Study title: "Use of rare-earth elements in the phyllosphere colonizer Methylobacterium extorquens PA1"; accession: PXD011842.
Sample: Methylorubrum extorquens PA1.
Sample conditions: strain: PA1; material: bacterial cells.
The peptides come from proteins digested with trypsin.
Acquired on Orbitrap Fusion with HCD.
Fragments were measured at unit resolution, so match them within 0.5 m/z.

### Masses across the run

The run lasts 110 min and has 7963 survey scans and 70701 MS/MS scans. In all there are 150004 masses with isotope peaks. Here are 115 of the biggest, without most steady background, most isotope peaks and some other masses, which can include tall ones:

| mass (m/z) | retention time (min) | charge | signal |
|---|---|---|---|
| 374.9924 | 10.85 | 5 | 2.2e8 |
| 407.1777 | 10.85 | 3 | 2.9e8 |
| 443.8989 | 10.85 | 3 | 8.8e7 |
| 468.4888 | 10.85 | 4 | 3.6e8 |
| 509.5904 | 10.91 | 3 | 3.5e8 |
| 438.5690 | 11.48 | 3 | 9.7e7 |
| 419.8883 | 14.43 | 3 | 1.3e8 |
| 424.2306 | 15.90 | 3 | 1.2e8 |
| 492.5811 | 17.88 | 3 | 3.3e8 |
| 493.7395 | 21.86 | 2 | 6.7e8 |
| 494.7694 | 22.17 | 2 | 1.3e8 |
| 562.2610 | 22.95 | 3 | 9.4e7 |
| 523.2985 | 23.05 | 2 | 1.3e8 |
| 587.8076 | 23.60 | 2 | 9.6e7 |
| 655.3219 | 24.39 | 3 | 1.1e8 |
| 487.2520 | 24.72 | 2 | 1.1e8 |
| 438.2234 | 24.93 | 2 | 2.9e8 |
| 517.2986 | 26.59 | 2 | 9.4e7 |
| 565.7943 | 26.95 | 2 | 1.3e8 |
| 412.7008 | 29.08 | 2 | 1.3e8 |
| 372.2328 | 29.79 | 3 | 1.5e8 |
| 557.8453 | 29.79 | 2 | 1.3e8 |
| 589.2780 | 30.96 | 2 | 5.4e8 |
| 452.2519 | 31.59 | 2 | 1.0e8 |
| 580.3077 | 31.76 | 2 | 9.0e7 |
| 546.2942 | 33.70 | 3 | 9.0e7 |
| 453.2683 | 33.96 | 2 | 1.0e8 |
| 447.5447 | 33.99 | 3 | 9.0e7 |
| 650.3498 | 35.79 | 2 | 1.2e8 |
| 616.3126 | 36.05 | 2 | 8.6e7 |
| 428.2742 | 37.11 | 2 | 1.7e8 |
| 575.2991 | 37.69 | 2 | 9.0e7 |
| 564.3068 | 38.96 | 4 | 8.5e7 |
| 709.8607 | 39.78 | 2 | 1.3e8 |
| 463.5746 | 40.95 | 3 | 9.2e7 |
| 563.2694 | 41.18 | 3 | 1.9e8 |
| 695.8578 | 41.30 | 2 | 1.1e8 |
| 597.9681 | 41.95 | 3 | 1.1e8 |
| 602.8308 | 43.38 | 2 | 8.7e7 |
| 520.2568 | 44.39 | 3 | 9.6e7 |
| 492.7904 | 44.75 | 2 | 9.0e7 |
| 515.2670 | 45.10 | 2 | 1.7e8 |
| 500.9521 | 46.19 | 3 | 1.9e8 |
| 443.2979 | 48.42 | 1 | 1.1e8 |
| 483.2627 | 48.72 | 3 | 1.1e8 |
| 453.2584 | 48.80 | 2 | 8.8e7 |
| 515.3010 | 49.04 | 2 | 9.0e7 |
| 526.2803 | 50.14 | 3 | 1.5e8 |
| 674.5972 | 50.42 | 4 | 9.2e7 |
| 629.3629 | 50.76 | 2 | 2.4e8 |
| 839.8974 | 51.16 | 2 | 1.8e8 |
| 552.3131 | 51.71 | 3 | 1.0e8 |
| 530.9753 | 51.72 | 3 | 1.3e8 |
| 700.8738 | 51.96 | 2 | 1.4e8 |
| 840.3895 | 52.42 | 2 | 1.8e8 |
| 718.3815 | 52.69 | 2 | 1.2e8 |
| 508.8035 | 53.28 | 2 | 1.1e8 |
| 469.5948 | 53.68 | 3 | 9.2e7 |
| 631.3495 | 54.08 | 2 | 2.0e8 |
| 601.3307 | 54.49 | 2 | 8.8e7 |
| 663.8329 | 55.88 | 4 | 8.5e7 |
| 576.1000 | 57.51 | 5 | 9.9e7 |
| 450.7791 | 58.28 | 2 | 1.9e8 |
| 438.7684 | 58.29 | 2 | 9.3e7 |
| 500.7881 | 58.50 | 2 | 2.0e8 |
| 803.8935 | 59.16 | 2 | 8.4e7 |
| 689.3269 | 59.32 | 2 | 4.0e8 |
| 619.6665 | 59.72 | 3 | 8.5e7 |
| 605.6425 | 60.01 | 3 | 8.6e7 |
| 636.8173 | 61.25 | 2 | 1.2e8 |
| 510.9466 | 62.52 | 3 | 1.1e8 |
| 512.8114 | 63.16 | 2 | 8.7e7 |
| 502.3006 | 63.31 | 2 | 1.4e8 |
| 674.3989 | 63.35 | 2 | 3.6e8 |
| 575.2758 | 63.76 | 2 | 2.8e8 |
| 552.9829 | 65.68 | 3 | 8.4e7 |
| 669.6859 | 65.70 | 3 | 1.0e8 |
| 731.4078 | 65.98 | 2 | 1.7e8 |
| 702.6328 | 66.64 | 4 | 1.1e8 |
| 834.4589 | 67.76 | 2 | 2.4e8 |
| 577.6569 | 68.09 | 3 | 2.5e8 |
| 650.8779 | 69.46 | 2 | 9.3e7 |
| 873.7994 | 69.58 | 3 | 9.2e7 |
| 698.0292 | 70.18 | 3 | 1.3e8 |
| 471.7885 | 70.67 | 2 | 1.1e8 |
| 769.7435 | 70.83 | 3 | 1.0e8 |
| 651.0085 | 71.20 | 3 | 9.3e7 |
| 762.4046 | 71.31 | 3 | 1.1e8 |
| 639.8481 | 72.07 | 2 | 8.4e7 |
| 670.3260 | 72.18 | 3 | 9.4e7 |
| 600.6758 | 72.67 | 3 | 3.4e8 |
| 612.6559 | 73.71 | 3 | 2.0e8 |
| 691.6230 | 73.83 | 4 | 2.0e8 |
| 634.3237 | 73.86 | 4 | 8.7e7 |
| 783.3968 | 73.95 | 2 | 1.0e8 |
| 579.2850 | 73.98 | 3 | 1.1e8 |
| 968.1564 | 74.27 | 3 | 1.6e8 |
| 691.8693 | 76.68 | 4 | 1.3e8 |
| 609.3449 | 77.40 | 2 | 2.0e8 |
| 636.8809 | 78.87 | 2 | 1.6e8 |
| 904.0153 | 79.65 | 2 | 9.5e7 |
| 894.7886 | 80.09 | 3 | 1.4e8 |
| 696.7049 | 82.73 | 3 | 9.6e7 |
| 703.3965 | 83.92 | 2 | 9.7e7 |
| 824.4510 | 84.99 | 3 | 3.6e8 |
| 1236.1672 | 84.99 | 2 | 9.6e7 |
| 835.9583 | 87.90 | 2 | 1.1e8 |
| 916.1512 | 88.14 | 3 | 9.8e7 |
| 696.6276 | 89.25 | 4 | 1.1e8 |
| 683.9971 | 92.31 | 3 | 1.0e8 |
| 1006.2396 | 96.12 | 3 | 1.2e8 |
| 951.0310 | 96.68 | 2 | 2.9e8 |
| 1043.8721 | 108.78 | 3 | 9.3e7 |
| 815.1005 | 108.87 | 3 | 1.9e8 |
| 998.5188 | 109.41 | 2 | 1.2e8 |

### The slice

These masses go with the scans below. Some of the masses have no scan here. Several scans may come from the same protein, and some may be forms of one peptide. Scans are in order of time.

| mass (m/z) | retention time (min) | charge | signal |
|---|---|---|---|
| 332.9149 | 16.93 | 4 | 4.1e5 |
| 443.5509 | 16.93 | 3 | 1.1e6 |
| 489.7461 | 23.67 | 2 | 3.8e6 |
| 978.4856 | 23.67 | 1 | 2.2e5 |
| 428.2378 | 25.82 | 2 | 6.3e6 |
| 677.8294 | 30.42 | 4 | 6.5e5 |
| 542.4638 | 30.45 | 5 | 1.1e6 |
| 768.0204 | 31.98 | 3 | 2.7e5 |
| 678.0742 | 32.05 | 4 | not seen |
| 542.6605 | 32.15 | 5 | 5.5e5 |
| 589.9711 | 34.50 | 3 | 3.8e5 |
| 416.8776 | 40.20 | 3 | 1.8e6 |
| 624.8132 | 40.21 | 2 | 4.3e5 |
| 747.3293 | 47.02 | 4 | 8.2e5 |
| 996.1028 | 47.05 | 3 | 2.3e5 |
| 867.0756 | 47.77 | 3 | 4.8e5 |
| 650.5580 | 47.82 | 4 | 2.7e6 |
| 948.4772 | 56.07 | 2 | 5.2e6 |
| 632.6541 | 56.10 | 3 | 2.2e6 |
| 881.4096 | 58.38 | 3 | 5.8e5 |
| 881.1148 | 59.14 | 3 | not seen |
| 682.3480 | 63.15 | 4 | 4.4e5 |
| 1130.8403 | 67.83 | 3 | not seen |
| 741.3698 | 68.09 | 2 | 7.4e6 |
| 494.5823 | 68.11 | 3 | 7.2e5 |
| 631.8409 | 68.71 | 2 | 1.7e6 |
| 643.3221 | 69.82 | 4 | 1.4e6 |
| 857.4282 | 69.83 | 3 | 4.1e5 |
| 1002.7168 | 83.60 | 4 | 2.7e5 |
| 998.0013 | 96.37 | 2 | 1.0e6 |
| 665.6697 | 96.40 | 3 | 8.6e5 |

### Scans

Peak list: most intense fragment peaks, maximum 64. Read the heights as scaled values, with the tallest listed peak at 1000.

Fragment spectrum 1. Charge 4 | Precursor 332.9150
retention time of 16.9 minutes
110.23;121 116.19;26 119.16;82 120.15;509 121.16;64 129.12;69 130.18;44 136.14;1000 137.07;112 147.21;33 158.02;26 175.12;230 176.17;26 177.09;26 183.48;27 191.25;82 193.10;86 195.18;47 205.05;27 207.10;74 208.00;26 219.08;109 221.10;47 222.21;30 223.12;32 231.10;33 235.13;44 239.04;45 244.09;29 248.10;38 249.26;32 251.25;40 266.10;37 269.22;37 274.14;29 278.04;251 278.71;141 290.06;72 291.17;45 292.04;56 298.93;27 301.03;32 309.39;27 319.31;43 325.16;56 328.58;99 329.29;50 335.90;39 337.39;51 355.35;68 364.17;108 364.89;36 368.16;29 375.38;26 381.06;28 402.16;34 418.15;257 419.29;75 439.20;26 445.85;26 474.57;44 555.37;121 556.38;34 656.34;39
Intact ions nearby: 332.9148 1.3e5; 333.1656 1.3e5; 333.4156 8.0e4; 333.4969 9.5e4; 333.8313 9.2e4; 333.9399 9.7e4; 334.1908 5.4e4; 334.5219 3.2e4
Matched peaks: 120.15 is imm(F) | 136.14 is imm(Y) | 175.12 is y1 | 219.08 is b2 | 278.04 is y4++ | 290.06 is y2 | 364.17 is y6++ or b3-H2O | 418.15 is y3 | 419.29 is y3 isotope | 439.20 is b4 | 555.37 is y4 | 556.38 is y4 isotope | 656.34 is y5
Plausible peptides:
  FAYGYATHKDR (99%)

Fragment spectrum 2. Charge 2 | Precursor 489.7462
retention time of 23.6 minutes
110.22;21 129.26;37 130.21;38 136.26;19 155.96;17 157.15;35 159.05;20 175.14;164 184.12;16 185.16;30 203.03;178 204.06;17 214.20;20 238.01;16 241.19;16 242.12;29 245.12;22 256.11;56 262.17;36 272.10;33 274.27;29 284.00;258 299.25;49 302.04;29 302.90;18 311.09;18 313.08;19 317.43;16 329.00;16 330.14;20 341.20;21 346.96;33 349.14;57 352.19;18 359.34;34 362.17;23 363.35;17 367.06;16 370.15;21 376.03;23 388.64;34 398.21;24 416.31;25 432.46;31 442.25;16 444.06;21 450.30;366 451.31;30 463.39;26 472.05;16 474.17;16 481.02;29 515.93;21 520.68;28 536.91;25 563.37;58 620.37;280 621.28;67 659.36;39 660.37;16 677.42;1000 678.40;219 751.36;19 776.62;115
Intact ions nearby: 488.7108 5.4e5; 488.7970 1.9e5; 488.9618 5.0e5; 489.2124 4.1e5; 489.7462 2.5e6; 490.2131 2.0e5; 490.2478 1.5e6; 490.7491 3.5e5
Matched peaks: 157.15 is y1-H2O | 175.14 is y1 or a2 | 185.16 is b2-H2O | 203.03 is b2 | 245.12 is y2-NH3 | 262.17 is y2 | 274.27 is a3 | 341.20 is b4-H2O | 349.14 is y3 | 359.34 is b4 | 398.21 is b5-H2O | 416.31 is b5 | 450.30 is y4 | 451.31 is y4 isotope | 563.37 is y5 | 620.37 is y6 | 621.28 is y6 isotope | 659.36 is y7-H2O | 677.42 is y7 | 678.40 is y7 isotope | 776.62 is y8
Plausible peptides:
  DSVGGITSSR (99%)

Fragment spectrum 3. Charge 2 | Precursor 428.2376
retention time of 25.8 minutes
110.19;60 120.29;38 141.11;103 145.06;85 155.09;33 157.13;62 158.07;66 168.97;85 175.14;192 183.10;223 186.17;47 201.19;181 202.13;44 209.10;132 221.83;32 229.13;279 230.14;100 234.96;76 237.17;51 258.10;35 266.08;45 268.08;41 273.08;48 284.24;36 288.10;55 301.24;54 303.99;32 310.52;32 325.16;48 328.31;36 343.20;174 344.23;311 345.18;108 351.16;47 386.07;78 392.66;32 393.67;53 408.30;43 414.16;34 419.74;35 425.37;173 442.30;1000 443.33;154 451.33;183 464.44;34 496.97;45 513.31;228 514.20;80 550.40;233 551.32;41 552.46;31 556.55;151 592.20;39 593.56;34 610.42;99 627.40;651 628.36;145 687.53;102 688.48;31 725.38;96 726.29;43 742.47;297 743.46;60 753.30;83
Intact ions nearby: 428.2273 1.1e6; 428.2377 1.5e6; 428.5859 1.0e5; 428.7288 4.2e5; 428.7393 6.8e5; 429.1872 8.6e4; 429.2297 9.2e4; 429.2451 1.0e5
Matched peaks: 157.13 is y1-H2O | 158.07 is y1-NH3 | 175.14 is y1 | 201.19 is a2 | 229.13 is b2 | 325.16 is b3-H2O | 328.31 is y3-NH3 | 343.20 is b3 | 414.16 is b4 | 442.30 is y4 | 443.33 is y4 isotope | 513.31 is y5 | 514.20 is y5 isotope | 627.40 is y6 | 628.36 is y6 isotope | 725.38 is y7-NH3 | 726.29 is y7-NH3 isotope | 742.47 is y7 | 743.46 is y7 isotope
Plausible peptides:
  LDNAPGLR (99%)

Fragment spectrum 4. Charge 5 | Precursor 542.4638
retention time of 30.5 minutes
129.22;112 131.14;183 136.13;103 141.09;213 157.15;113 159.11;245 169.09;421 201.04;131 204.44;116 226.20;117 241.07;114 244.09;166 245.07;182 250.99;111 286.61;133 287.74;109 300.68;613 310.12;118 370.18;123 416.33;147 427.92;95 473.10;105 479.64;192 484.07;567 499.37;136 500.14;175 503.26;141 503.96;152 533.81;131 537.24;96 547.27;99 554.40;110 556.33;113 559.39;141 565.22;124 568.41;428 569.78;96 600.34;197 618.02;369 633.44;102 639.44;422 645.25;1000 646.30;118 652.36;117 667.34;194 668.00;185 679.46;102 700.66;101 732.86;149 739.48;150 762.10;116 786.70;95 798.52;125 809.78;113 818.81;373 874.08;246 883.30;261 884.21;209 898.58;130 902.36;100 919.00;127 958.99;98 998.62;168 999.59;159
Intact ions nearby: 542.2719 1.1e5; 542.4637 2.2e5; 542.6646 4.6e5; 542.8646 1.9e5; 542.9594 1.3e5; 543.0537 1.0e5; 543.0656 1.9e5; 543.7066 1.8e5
Matched peaks: 131.14 is a2 | 141.09 is b2-H2O | 159.11 is b2 | 556.33 is b6-H2O | 568.41 is y9++ | 618.02 is y10++ | 645.25 is y17+++ | 732.86 is y12++ | 818.81 is y14++ or y22+++ | 883.30 is y15++ | 998.62 is y8
Plausible peptides:
  GTPASC[Carbamidomethyl]TTPAENGMVVHTQTDKLHR (99%)

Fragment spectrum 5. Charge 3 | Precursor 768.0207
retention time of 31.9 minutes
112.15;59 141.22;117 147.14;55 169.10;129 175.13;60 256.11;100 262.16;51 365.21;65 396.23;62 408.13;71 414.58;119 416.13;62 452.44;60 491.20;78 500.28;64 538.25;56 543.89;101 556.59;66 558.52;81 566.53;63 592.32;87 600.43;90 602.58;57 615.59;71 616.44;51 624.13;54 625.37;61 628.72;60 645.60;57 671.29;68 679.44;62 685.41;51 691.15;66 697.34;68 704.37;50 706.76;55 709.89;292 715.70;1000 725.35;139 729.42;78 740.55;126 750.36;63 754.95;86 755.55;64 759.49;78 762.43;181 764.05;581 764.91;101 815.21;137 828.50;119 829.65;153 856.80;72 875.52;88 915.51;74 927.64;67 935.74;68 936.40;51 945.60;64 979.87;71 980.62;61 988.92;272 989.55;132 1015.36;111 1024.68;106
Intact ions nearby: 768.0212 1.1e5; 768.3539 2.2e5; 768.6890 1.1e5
Matched peaks: 141.22 is b2-H2O | 147.14 is y1 | 256.11 is b3 | 262.16 is y2 | 365.21 is y6++ | 396.23 is b5-H2O | 491.20 is y4 | 558.52 is y10++ | 592.32 is y5 | 615.59 is y11++ | 715.70 is y13++ or y20+++ | 729.42 is y6 | 754.95 is y14-H2O++ | 762.43 is prec-H2O+++ | 764.05 is y14++ | 828.50 is y7 | 927.64 is y8 | 988.92 is y18++
Plausible peptides:
  GTPASC[Carbamidomethyl]TTPAENGMVVHTQTDK (99%)

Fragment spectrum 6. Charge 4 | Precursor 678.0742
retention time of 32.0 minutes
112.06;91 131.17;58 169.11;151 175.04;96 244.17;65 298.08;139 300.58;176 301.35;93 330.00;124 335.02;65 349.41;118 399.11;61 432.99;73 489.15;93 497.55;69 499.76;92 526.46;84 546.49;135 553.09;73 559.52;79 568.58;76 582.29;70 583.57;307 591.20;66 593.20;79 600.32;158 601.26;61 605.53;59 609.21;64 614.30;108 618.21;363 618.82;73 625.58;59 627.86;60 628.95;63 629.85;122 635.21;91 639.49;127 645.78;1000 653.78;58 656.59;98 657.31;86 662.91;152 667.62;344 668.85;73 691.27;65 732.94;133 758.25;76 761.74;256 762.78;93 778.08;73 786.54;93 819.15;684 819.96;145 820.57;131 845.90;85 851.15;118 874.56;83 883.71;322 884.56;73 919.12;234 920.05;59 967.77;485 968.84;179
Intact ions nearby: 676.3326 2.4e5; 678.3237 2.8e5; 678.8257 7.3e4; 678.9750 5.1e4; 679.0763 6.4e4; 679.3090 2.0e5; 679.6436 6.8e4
Relative to scan 4, this peptide measures about 0.99 Da heavier. The peaks in common include scan 4's y10++, y12++ and y15++.
Matched peaks: 131.17 is a2 | 175.04 is y1 | 489.15 is y12+++ | 499.76 is y8++ | 546.49 is y14+++ | 614.30 is b13-H2O++ | 618.21 is y10++ | 645.78 is y17+++ | 657.31 is b7-H2O | 667.62 is y11++ | 732.94 is y12++ | 758.25 is b8-H2O | 761.74 is y13++ | 819.15 is y14++ | 845.90 is b24+++ | 851.15 is y23+++ | 874.56 is y15-H2O++ | 883.71 is y15++ | 919.12 is y16++ | 967.77 is y17++
Plausible peptides:
  GTPASC[Carbamidomethyl]TTPAEN[Deamidated]GMVVHTQTDKLHR (85%)

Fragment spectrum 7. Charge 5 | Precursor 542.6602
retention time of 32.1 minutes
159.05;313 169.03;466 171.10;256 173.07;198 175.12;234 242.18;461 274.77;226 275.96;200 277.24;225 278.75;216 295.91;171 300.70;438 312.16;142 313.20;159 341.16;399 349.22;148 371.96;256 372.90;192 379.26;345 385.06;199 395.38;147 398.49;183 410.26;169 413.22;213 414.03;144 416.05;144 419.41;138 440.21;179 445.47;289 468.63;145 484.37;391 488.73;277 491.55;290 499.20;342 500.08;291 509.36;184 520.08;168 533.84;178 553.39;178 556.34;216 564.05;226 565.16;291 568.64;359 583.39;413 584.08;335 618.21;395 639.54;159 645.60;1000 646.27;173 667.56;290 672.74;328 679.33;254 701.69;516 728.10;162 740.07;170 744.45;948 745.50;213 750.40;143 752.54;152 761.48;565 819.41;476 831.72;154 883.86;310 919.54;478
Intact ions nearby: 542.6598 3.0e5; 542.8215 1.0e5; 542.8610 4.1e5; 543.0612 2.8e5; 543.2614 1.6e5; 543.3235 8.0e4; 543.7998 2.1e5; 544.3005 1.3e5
Same neutral mass as scan 6, in a different charge state and at about the same time. The peaks in common include that scan's y1, y11++, y13++, y14++, y15++ and y17+++.
Matched peaks: 159.05 is b2 | 175.12 is y1 | 277.24 is y4++ | 312.16 is y2 | 553.39 is y4 | 645.60 is y17+++ | 667.56 is y11++ | 761.48 is y13++ | 819.41 is y14++ | 883.86 is y15++
Plausible peptides:
  GTPASC[Carbamidomethyl]TTPAEN[Deamidated]GMVVHTQTDKLHR (90%)
  GTPASC[Carbamidomethyl]TTPAENGMVVHTQ[Deamidated]TDKLHR (5%)
The fragments leave the site open.

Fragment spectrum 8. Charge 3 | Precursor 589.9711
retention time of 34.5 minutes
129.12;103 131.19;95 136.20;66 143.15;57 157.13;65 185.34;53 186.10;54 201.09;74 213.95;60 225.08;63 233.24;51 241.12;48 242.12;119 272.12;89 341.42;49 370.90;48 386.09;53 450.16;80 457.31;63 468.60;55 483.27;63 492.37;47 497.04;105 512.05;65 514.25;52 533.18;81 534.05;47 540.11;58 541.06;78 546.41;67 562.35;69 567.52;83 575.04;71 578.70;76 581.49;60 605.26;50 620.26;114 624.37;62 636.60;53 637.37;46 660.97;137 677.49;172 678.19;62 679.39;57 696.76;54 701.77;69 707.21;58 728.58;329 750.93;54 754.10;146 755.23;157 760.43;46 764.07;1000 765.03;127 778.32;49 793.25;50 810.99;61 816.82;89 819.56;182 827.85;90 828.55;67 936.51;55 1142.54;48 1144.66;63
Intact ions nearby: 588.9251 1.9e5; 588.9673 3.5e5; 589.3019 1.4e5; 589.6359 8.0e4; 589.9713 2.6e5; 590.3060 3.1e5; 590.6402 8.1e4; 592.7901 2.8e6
Against scan 2, the neutral mass is about 789.41 Da heavier. Shared peaks include that scan's y4, y6 and y7.
Matched peaks: 136.20 is imm(Y) | 225.08 is b2-NH3 | 242.12 is b2 | 450.16 is y4 | 497.04 is b9++ | 567.52 is y11++ | 575.04 is b11++ | 620.26 is y6 | 677.49 is y7 | 728.58 is y14++ | 754.10 is b15++ | 755.23 is y15-H2O++ or y15-NH3++ | 764.07 is y15++ | 827.85 is y16++
Plausible peptides:
  IQATYGRDSVGGITSSR (99%)

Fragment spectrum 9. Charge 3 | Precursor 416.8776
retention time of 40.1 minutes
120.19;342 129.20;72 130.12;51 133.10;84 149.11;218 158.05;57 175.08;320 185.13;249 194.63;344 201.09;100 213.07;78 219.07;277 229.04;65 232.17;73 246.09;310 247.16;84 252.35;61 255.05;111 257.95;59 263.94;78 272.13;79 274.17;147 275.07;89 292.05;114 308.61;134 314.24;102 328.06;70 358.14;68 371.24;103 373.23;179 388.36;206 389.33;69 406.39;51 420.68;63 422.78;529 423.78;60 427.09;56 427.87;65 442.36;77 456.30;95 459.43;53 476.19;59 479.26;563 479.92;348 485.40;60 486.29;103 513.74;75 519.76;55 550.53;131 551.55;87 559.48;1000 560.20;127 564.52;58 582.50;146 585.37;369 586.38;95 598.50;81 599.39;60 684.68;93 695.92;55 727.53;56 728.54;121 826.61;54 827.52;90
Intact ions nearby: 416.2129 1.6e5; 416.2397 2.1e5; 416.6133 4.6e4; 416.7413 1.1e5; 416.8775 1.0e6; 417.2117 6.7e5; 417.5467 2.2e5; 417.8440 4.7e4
Matched peaks: 158.05 is y1-NH3 | 175.08 is y1 | 194.63 is y3++ | 274.17 is b2-H2O | 292.05 is b2 | 371.24 is y3-NH3 | 373.23 is y6++ or y9+++ | 388.36 is y3 | 389.33 is y3 isotope | 422.78 is y7++ | 479.26 is y8++ | 486.29 is b4-H2O or y4-NH3 | 559.48 is y9++
Plausible peptides:
  MC[Carbamidomethyl]LVEIDGRR (99%)

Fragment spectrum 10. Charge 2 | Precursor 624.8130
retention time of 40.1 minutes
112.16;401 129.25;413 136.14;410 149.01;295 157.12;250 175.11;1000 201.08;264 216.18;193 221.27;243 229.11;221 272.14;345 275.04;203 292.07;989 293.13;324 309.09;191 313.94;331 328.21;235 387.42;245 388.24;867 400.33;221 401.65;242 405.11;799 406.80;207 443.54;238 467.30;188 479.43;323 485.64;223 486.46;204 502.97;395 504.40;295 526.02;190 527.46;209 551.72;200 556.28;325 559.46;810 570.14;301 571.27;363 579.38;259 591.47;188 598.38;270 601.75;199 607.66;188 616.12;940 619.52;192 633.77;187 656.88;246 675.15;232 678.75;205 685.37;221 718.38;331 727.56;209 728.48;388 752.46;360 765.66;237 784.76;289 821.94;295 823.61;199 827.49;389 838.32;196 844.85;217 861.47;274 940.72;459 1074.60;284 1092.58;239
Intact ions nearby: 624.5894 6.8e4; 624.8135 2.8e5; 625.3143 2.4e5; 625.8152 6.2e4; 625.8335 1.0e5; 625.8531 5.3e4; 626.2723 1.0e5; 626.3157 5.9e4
The same neutral mass as scan 9, at another charge and at about the same time. Shared peaks include scan 9's b2, y1, y3, y8++ and y9++.
Matched peaks: 157.12 is y1-H2O | 175.11 is y1 | 292.07 is b2 | 388.24 is y3 | 405.11 is b3 | 479.43 is y8++ | 559.46 is y9++ | 598.38 is y5-H2O | 616.12 is prec-H2O++ | 861.47 is b7 | 1074.60 is b9
Plausible peptides:
  MC[Carbamidomethyl]LVEIDGRR (99%)

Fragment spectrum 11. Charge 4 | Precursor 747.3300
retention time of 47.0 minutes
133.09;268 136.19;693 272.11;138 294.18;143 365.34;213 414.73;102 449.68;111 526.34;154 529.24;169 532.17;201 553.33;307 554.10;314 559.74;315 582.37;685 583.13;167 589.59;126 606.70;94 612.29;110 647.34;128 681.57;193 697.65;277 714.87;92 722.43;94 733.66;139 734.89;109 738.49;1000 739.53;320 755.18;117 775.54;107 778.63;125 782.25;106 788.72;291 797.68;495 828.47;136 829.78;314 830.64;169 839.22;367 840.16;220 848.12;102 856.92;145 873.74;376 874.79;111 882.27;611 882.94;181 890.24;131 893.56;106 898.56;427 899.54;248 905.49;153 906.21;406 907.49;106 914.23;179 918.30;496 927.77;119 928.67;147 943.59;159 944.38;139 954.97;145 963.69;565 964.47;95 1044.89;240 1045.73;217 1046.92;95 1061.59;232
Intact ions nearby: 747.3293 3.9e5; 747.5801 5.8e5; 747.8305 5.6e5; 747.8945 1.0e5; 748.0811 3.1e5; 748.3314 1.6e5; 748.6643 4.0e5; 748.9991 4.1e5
Matched peaks: 136.19 is imm(Y) | 294.18 is y2 | 365.34 is y3 | 414.73 is b7++ | 582.37 is y5 | 589.59 is b10++ | 681.57 is y6 | 697.65 is b12++ or y12++ | 738.49 is y7 | 739.53 is y7 isotope | 797.68 is b14++ or y14++ | 828.47 is b7 | 839.22 is b15-H2O++ | 848.12 is b15++ | 898.56 is y8 | 899.54 is y8 isotope | 905.49 is y16++ | 963.69 is b17++ | 1061.59 is y9
Plausible peptides:
  TIHQYGQPDHSEVTTC[Carbamidomethyl]AYC[Carbamidomethyl]GVGC[Carbamidomethyl]AFK (99%)

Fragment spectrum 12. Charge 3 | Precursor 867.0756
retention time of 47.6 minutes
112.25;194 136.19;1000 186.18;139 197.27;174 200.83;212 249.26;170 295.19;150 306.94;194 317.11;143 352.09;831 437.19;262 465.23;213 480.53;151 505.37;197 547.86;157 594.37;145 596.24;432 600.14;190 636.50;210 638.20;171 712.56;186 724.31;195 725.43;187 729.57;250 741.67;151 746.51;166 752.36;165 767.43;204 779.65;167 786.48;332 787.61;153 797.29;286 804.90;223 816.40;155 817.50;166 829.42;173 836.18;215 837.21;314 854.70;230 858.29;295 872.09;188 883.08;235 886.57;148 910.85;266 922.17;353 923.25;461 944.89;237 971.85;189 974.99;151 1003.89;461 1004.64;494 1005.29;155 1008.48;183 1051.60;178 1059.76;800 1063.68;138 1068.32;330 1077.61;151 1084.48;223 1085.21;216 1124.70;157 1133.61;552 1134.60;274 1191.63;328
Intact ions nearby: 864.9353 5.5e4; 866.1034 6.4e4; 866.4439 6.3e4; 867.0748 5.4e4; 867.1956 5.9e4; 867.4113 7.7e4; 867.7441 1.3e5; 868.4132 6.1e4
Matched peaks: 136.19 is imm(Y) | 317.11 is y3 | 352.09 is b3 | 437.19 is a4 | 465.23 is b4 | 505.37 is y5 | 547.86 is y10++ | 596.24 is y11++ | 712.56 is y20+++ | 724.31 is y7-NH3 | 741.67 is y7 | 797.29 is y15++ | 910.85 is y17++ | 1003.89 is y19++ | 1068.32 is y20++ | 1077.61 is y10-NH3 | 1124.70 is y21++ | 1191.63 is y11
Plausible peptides:
  GMYIQGEDIAQSDPDTHHVTSGLK (90%)

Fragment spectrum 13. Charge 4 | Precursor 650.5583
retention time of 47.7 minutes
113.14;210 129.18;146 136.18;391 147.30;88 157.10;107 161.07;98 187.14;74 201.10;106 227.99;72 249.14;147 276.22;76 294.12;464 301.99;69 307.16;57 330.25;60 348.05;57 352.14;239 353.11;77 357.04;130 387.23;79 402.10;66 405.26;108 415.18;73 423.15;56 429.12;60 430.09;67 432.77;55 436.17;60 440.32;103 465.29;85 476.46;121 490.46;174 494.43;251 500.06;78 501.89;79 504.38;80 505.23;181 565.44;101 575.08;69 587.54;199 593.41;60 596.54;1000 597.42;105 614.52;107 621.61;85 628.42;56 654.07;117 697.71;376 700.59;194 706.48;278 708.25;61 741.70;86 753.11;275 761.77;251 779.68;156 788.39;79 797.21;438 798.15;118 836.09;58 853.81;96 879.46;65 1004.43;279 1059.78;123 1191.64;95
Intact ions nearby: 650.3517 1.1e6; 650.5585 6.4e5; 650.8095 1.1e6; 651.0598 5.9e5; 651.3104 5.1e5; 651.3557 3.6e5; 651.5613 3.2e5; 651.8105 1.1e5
The same neutral mass as scan 12, in a different charge state and at about the same time. Recurring here: scan 12's b3, b4, y5, y11, y11++ and y15++.
Matched peaks: 129.18 is y1-H2O | 136.18 is imm(Y) | 147.30 is y1 | 161.07 is a2 | 352.14 is b3 | 353.11 is b3 isotope | 387.23 is y4-NH3 | 465.29 is b4 | 490.46 is y9++ | 504.38 is b9++ | 505.23 is y5 | 593.41 is b5 | 596.54 is y11++ | 654.07 is y12++ | 697.71 is y13++ | 761.77 is y14++ or b21+++ | 797.21 is y15++ | 853.81 is y16++ | 1004.43 is y19++ | 1191.64 is y11
Plausible peptides:
  GMYIQGEDIAQSDPDTHHVTSGLK (99%)

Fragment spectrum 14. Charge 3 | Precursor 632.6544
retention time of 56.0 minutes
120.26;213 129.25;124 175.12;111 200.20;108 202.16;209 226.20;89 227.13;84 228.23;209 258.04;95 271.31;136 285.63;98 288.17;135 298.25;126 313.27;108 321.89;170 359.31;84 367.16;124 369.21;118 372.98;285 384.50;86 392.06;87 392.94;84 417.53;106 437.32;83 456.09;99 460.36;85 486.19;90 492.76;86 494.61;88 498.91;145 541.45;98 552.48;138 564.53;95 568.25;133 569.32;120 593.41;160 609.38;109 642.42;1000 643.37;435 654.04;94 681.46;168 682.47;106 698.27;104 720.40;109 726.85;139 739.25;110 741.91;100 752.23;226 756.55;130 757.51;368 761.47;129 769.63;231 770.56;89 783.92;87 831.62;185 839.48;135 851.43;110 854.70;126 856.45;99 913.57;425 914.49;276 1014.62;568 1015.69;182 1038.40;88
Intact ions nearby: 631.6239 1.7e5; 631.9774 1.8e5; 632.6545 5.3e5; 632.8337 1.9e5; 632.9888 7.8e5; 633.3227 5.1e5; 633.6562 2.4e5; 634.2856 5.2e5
Matched peaks: 175.12 is y1 | 202.16 is b2 | 271.31 is a3 or y2-NH3 | 288.17 is y2 | 321.89 is y5++ | 564.53 is y10++ | 642.42 is y5 | 643.37 is y5 isotope | 757.51 is y6 | 856.45 is y7 | 913.57 is y8 | 914.49 is y8 isotope | 1014.62 is y9 | 1015.69 is y9 isotope
Plausible peptides:
  NSPEAAQAITGVDPQEIR (99%)

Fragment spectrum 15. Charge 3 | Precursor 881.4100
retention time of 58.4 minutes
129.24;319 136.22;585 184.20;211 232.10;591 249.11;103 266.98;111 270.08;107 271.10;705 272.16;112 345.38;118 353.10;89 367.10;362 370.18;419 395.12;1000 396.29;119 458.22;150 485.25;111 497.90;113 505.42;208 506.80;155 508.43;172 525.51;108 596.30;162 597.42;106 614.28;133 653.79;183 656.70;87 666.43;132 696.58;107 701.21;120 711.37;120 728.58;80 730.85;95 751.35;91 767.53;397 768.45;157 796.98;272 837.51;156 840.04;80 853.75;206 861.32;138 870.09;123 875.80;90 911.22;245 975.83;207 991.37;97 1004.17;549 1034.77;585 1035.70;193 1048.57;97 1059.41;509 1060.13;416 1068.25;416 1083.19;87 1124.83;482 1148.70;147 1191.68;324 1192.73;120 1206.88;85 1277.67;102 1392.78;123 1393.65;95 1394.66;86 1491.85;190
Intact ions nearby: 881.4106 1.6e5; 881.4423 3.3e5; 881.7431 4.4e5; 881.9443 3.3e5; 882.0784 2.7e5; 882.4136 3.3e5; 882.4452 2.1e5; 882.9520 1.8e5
Compared with scan 12, this peptide measures about 43.00 Da heavier. Shared peaks include scan 12's y5, y11, y11++, y15++, y17++, y19++, y20++ and y21++. Moved by the same mass: scan 12's b3 to 395.12.
Matched peaks: 129.24 is y1-H2O | 136.22 is imm(Y) | 232.10 is b2 | 367.10 is a3 | 395.12 is b3 | 396.29 is b3 isotope | 505.42 is y5 | 596.30 is y11++ | 653.79 is y12++ | 796.98 is y15++ | 853.75 is y16++ | 875.80 is prec-H2O+++ | 911.22 is y17++ | 975.83 is y18++ | 1004.17 is y19++ | 1068.25 is y20++ | 1124.83 is y21++ | 1191.68 is y11 | 1192.73 is y11 isotope
Plausible peptides:
  [Carbamyl]-GMYIQGEDIAQSDPDTHHVTSGLK (85%)

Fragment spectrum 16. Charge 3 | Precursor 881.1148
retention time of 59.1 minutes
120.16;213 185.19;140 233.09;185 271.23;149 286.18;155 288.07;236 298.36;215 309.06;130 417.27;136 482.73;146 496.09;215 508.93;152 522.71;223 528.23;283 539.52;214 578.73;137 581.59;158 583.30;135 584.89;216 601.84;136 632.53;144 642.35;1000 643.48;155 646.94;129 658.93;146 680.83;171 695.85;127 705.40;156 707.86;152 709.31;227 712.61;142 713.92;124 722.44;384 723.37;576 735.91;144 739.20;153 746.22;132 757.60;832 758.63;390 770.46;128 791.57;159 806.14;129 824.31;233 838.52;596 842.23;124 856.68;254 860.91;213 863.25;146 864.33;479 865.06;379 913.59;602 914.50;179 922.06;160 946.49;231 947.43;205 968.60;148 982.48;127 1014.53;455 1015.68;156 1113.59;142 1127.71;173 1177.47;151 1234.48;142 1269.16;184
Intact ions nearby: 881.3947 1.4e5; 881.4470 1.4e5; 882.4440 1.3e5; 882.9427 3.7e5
Against scan 14, this peptide measures about 745.38 Da heavier. Recurring here: that scan's y2, y5, y6, y8 and y9.
Matched peaks: 120.16 is imm(F) | 271.23 is y2-NH3 | 288.07 is y2 | 417.27 is y3 | 642.35 is y5 | 643.48 is y5 isotope | 722.44 is b13++ | 757.60 is y6 | 758.63 is y6 isotope | 838.52 is y7-H2O | 856.68 is y7 or b16-NH3++ | 865.06 is b16++ | 913.59 is y8 | 914.50 is y8 isotope | 1014.53 is y9 | 1015.68 is y9 isotope | 1127.71 is y10 | 1234.48 is b23++
Plausible peptides:
  FIAEERNSPEAAQAITGVDPQEIR (99%)

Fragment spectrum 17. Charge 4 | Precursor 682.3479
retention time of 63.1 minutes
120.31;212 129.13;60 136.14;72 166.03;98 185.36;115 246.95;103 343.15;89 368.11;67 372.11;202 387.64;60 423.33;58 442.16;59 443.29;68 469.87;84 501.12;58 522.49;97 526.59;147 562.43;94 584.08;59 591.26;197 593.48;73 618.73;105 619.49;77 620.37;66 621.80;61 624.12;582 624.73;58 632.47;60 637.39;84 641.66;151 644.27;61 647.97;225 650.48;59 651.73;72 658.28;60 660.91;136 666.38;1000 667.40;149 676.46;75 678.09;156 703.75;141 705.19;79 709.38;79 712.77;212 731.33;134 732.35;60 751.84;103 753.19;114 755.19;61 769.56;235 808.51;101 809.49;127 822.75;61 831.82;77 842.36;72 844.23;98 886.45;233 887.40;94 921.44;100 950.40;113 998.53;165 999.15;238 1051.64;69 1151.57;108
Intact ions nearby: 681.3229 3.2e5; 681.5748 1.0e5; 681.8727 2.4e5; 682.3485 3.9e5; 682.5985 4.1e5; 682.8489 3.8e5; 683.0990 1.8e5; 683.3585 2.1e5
Matched peaks: 166.03 is y2++ | 372.11 is b3 | 442.16 is y3-H2O | 522.49 is b10++ | 591.26 is y15+++ | 647.97 is y11++ | 666.38 is y18+++ | 678.09 is prec-H2O++++ | 712.77 is y12++ | 731.33 is b6 | 732.35 is b6 isotope | 842.36 is y14++ | 921.44 is y16++ | 950.40 is y17++ | 998.53 is y18++ | 1051.64 is y9
Plausible peptides:
  YAHVFLPGASFLEKDGTFTNAERR (99%)

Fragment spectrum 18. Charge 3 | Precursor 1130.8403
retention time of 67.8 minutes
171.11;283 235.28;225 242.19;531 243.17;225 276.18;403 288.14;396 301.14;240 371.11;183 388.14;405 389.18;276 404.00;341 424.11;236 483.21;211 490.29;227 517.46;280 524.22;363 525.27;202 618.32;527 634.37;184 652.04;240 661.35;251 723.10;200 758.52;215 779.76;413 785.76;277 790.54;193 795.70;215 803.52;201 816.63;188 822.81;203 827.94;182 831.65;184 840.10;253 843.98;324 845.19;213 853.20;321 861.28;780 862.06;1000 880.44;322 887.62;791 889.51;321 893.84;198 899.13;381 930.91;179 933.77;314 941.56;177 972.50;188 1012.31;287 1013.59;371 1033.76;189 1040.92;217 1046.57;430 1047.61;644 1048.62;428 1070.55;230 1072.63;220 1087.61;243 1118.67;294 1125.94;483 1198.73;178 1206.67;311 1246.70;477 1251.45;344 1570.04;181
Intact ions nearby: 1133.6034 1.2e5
Matched peaks: 171.11 is b2 | 242.19 is b3 | 276.18 is y2 | 404.00 is y3 | 517.46 is y4 | 524.22 is y9++ | 618.32 is y5 | 758.52 is b8 | 790.54 is y7 | 887.62 is y8 | 1013.59 is b19-H2O++ | 1047.61 is y9 | 1048.62 is y9 isotope | 1070.55 is y19++ | 1118.67 is y10 | 1246.70 is y11 | 1251.45 is b23++
Plausible peptides:
  VAAGPTNFM[Oxidation]QSEC[Carbamidomethyl]VSC[Carbamidomethyl]GAC[Carbamidomethyl]VQAC[Carbamidomethyl]PTATLQEK isolated at M+2 (85%)

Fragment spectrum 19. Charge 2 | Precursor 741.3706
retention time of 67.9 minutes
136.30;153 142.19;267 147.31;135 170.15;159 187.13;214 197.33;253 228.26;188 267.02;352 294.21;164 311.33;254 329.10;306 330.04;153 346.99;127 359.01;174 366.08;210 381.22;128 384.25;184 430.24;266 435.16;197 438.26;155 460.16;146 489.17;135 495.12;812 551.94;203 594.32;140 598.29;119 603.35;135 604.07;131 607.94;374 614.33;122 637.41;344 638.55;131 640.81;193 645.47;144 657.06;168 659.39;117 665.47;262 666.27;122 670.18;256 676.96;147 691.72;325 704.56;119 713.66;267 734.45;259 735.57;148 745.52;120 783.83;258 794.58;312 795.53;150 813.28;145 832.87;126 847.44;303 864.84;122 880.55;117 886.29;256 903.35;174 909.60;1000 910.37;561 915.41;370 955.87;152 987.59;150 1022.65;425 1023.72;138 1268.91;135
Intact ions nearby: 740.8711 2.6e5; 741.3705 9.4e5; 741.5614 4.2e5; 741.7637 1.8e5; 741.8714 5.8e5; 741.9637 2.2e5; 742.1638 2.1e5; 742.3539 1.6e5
Matched peaks: 147.31 is y1 | 187.13 is a2 | 197.33 is b2-H2O | 294.21 is y2 | 311.33 is b3-H2O | 329.10 is b3 | 381.22 is y3 | 438.26 is y4 | 460.16 is b4 | 495.12 is y5 | 594.32 is y6 | 665.47 is y7 | 666.27 is y7 isotope | 794.58 is y8 | 795.53 is y8 isotope | 909.60 is y9 | 987.59 is b9 | 1022.65 is y10 | 1023.72 is y10 isotope
Plausible peptides:
  ITNMLDEAVGGSFK (99%)

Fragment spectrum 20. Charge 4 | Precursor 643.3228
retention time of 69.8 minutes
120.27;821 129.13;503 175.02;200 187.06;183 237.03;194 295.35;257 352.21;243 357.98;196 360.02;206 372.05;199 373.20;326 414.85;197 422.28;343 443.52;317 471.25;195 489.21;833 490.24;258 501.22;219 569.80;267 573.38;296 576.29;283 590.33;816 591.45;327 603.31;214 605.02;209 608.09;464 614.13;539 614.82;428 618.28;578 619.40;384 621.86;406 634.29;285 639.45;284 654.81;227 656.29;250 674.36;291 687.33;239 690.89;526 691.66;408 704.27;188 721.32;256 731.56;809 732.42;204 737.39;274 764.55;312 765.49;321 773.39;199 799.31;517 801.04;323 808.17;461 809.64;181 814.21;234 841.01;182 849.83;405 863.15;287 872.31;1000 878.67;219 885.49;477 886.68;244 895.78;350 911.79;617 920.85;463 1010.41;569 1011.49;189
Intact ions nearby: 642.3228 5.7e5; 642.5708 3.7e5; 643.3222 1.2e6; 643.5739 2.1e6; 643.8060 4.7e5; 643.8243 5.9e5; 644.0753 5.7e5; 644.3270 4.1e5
Compared with scan 17, the neutral mass is about 156.10 Da lighter. Shared peaks include scan 17's b3 and b6. Shifted by that mass, divided by the ion's charge: that scan's y11++ to 569.80 (y10++ here), y12++ to 634.29 (y11++ here), y14++ to 764.55 (y13++ here), y17++ to 872.31 (y16++ here), y18++ to 920.85 (y17++ here).
Matched peaks: 120.27 is imm(F) | 175.02 is y1 | 372.05 is b3 | 414.85 is b7++ | 443.52 is b8++ | 471.25 is b4 | 489.21 is y4 | 490.24 is y4 isotope | 569.80 is y10++ | 590.33 is y5 | 591.45 is y5 isotope | 614.13 is y17+++ | 618.28 is b5 | 634.29 is y11++ | 690.89 is y12++ | 731.56 is b6 | 732.42 is b6 isotope | 737.39 is y6 | 764.55 is y13++ | 808.17 is y14++ | 863.15 is y16-H2O++ | 872.31 is y16++ | 885.49 is b8 | 886.68 is b8 isotope | 920.85 is y17++ | 1010.41 is y9 | 1011.49 is y9 isotope
Plausible peptides:
  YAHVFLPGASFLEKDGTFTNAER (99%)

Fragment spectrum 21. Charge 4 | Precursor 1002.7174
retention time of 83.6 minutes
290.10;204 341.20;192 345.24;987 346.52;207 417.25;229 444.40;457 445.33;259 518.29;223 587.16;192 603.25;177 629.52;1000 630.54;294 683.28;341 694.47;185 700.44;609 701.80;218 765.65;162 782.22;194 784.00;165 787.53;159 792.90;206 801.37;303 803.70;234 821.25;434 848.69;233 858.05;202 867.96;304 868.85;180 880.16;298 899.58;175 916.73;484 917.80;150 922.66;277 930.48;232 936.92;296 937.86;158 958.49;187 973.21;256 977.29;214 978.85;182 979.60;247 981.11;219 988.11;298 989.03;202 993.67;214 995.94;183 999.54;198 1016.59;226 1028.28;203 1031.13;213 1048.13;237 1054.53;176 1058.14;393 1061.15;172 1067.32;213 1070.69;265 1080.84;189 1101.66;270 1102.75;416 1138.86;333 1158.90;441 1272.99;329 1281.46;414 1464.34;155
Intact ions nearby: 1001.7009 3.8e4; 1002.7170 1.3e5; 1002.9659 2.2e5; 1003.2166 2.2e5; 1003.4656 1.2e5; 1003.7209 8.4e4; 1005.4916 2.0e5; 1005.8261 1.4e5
Matched peaks: 345.24 is y3 | 444.40 is y4 | 629.52 is y6 | 630.54 is y6 isotope | 700.44 is y7 | 801.37 is y8 | 821.25 is b7 | 880.16 is b15++ | 899.58 is y9-NH3 | 916.73 is y9 | 917.80 is y9 isotope | 1058.14 is b18-H2O++ | 1067.32 is b18++ | 1102.75 is b19++ | 1281.46 is b23++
Plausible peptides:
  KGVMELYISDHPLDC[Carbamidomethyl]LTC[Carbamidomethyl]AANGDC[Carbamidomethyl]ELQDTAGQVGLR isolated at M+1 (85%)

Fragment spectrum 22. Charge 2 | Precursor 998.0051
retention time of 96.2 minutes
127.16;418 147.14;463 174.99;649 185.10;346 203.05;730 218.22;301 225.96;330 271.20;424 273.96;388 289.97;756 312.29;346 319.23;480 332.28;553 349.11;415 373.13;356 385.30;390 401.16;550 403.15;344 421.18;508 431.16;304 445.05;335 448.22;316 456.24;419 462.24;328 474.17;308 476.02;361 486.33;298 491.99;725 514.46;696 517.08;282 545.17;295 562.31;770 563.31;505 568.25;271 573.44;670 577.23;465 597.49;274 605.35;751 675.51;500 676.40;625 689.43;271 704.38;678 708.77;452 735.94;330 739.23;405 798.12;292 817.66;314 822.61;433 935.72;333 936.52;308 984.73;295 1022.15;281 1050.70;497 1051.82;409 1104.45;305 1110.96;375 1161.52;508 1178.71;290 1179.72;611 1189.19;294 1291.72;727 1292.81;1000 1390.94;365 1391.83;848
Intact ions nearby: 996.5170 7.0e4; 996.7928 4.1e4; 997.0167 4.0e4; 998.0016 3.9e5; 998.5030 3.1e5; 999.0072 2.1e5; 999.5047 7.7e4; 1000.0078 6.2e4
Matched peaks: 147.14 is y1 | 174.99 is a2 | 185.10 is b2-H2O | 203.05 is b2 | 218.22 is y2 | 319.23 is y3 | 332.28 is b3 | 448.22 is y4 | 474.17 is b4-H2O | 491.99 is b4 | 517.08 is y9-H2O++ | 545.17 is y5-NH3 | 562.31 is y5 | 605.35 is b5 | 675.51 is y6 | 704.38 is b6 | 822.61 is y7 | 935.72 is y8 | 1050.70 is y9 | 1051.82 is y9 isotope | 1178.71 is y10 | 1291.72 is y11 | 1390.94 is y12
Plausible peptides:
  AMEC[Carbamidomethyl]IVIQDLFLNETAK (99%)

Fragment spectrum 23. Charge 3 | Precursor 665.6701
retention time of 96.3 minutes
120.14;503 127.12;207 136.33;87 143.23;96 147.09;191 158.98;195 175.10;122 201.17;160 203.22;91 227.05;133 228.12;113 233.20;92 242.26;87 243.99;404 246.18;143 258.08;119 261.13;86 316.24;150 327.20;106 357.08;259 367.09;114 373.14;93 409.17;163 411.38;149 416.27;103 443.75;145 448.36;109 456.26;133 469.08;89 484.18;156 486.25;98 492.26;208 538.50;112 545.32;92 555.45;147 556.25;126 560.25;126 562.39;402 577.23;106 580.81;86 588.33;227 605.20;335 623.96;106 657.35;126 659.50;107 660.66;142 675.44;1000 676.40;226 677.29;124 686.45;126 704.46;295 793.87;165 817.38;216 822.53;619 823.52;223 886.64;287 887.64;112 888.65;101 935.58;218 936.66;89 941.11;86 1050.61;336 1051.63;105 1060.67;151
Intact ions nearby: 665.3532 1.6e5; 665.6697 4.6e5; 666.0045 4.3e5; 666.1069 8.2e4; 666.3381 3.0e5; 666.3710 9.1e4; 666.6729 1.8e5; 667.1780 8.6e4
The same neutral mass as scan 22, in a different charge state and at about the same time. Shared peaks include scan 22's b6, y1, y4, y5, y6, y7, y8 and y9.
Matched peaks: 120.14 is imm(F) | 147.09 is y1 | 175.10 is a2 | 201.17 is y2-NH3 | 203.22 is b2 | 448.36 is y4 | 492.26 is b4 | 545.32 is y5-NH3 | 562.39 is y5 | 605.20 is b5 | 675.44 is y6 | 676.40 is y6 isotope | 704.46 is b6 | 817.38 is b7 | 822.53 is y7 | 823.52 is y7 isotope | 935.58 is y8 | 936.66 is y8 isotope | 1050.61 is y9 | 1051.63 is y9 isotope | 1060.67 is b9
Plausible peptides:
  AMEC[Carbamidomethyl]IVIQDLFLNETAK (99%)

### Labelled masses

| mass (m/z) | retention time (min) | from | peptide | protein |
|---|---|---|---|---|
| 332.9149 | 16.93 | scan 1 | FAYGYATHKDR | Formate dehydrogenase subunit alpha (A0A1S1P3A3) |
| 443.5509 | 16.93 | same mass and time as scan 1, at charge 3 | FAYGYATHKDR | Formate dehydrogenase subunit alpha (A0A1S1P3A3) |
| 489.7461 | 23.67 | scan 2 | DSVGGITSSR | Formate dehydrogenase subunit alpha (A0A1S1P3A3) |
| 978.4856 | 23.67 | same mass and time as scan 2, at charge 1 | DSVGGITSSR | Formate dehydrogenase subunit alpha (A0A1S1P3A3) |
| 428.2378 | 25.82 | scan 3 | LDNAPGLR | Formate dehydrogenase subunit alpha (A0A1S1P3A3) |
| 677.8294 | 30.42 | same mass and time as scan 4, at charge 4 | GTPASC[Carbamidomethyl]TTPAENGMVVHTQTDKLHR | Formate dehydrogenase subunit alpha (A0A1S1P3A3) |
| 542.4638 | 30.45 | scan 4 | GTPASC[Carbamidomethyl]TTPAENGMVVHTQTDKLHR | Formate dehydrogenase subunit alpha (A0A1S1P3A3) |
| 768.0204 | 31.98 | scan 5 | GTPASC[Carbamidomethyl]TTPAENGMVVHTQTDK | Formate dehydrogenase subunit alpha (A0A1S1P3A3) |
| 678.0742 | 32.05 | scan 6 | GTPASC[Carbamidomethyl]TTPAEN[Deamidated]GMVVHTQTDKLHR | Formate dehydrogenase subunit alpha (A0A1S1P3A3) |
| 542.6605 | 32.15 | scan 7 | GTPASC[Carbamidomethyl]TTPAEN[Deamidated]GMVVHTQTDKLHR (site uncertain) | Formate dehydrogenase subunit alpha (A0A1S1P3A3) |
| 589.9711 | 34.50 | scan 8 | IQATYGRDSVGGITSSR | Formate dehydrogenase subunit alpha (A0A1S1P3A3) |
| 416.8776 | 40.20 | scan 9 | MC[Carbamidomethyl]LVEIDGRR | Formate dehydrogenase subunit alpha (A0A1S1P3A3) |
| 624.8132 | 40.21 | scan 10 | MC[Carbamidomethyl]LVEIDGRR | Formate dehydrogenase subunit alpha (A0A1S1P3A3) |
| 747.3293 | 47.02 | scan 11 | TIHQYGQPDHSEVTTC[Carbamidomethyl]AYC[Carbamidomethyl]GVGC[Carbamidomethyl]AFK | Formate dehydrogenase subunit alpha (A0A1S1P3A3) |
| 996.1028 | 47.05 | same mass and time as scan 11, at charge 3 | TIHQYGQPDHSEVTTC[Carbamidomethyl]AYC[Carbamidomethyl]GVGC[Carbamidomethyl]AFK | Formate dehydrogenase subunit alpha (A0A1S1P3A3) |
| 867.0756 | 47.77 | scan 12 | GMYIQGEDIAQSDPDTHHVTSGLK | Formate dehydrogenase subunit alpha (A0A1S1P3A3) |
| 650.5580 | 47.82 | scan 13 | GMYIQGEDIAQSDPDTHHVTSGLK | Formate dehydrogenase subunit alpha (A0A1S1P3A3) |
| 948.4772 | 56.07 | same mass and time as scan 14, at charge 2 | NSPEAAQAITGVDPQEIR | Formate dehydrogenase subunit alpha (A0A1S1P3A3) |
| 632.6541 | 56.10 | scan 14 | NSPEAAQAITGVDPQEIR | Formate dehydrogenase subunit alpha (A0A1S1P3A3) |
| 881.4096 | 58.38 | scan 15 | [Carbamyl]-GMYIQGEDIAQSDPDTHHVTSGLK | Formate dehydrogenase subunit alpha (A0A1S1P3A3) |
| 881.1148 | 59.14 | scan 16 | FIAEERNSPEAAQAITGVDPQEIR | Formate dehydrogenase subunit alpha (A0A1S1P3A3) |
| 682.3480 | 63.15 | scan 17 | YAHVFLPGASFLEKDGTFTNAERR | Formate dehydrogenase subunit alpha (A0A1S1P3A3) |
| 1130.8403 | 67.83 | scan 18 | VAAGPTNFM[Oxidation]QSEC[Carbamidomethyl]VSC[Carbamidomethyl]GAC[Carbamidomethyl]VQAC[Carbamidomethyl]PTATLQEK isolated at M+2 | Formate dehydrogenase subunit alpha (A0A1S1P3A3) |
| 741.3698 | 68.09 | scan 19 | ITNMLDEAVGGSFK | Formate dehydrogenase subunit alpha (A0A1S1P3A3) |
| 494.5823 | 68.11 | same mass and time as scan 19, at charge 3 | ITNMLDEAVGGSFK | Formate dehydrogenase subunit alpha (A0A1S1P3A3) |
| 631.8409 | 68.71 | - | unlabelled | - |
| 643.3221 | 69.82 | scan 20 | YAHVFLPGASFLEKDGTFTNAER | Formate dehydrogenase subunit alpha (A0A1S1P3A3) |
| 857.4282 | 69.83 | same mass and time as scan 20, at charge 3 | YAHVFLPGASFLEKDGTFTNAER | Formate dehydrogenase subunit alpha (A0A1S1P3A3) |
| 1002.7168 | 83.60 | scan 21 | KGVMELYISDHPLDC[Carbamidomethyl]LTC[Carbamidomethyl]AANGDC[Carbamidomethyl]ELQDTAGQVGLR isolated at M+1 | Formate dehydrogenase subunit alpha (A0A1S1P3A3) |
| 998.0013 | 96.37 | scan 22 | AMEC[Carbamidomethyl]IVIQDLFLNETAK | Formate dehydrogenase subunit alpha (A0A1S1P3A3) |
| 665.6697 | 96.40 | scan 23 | AMEC[Carbamidomethyl]IVIQDLFLNETAK | Formate dehydrogenase subunit alpha (A0A1S1P3A3) |

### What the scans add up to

- Scans 1, 2, 3, 4, 5, 6, 7, 8, 9, 10, 11, 12, 13, 14, 15, 16, 17, 18, 19, 20, 21, 22 and 23: 17 peptides of Formate dehydrogenase subunit alpha (BK022_05315, A0A1S1P3A3, Methylorubrum extorquens). These scans cover residues 65-99, 102-137, 203-259, 289-299, 332-348, 501-524 and 619-705 of its 950 residues.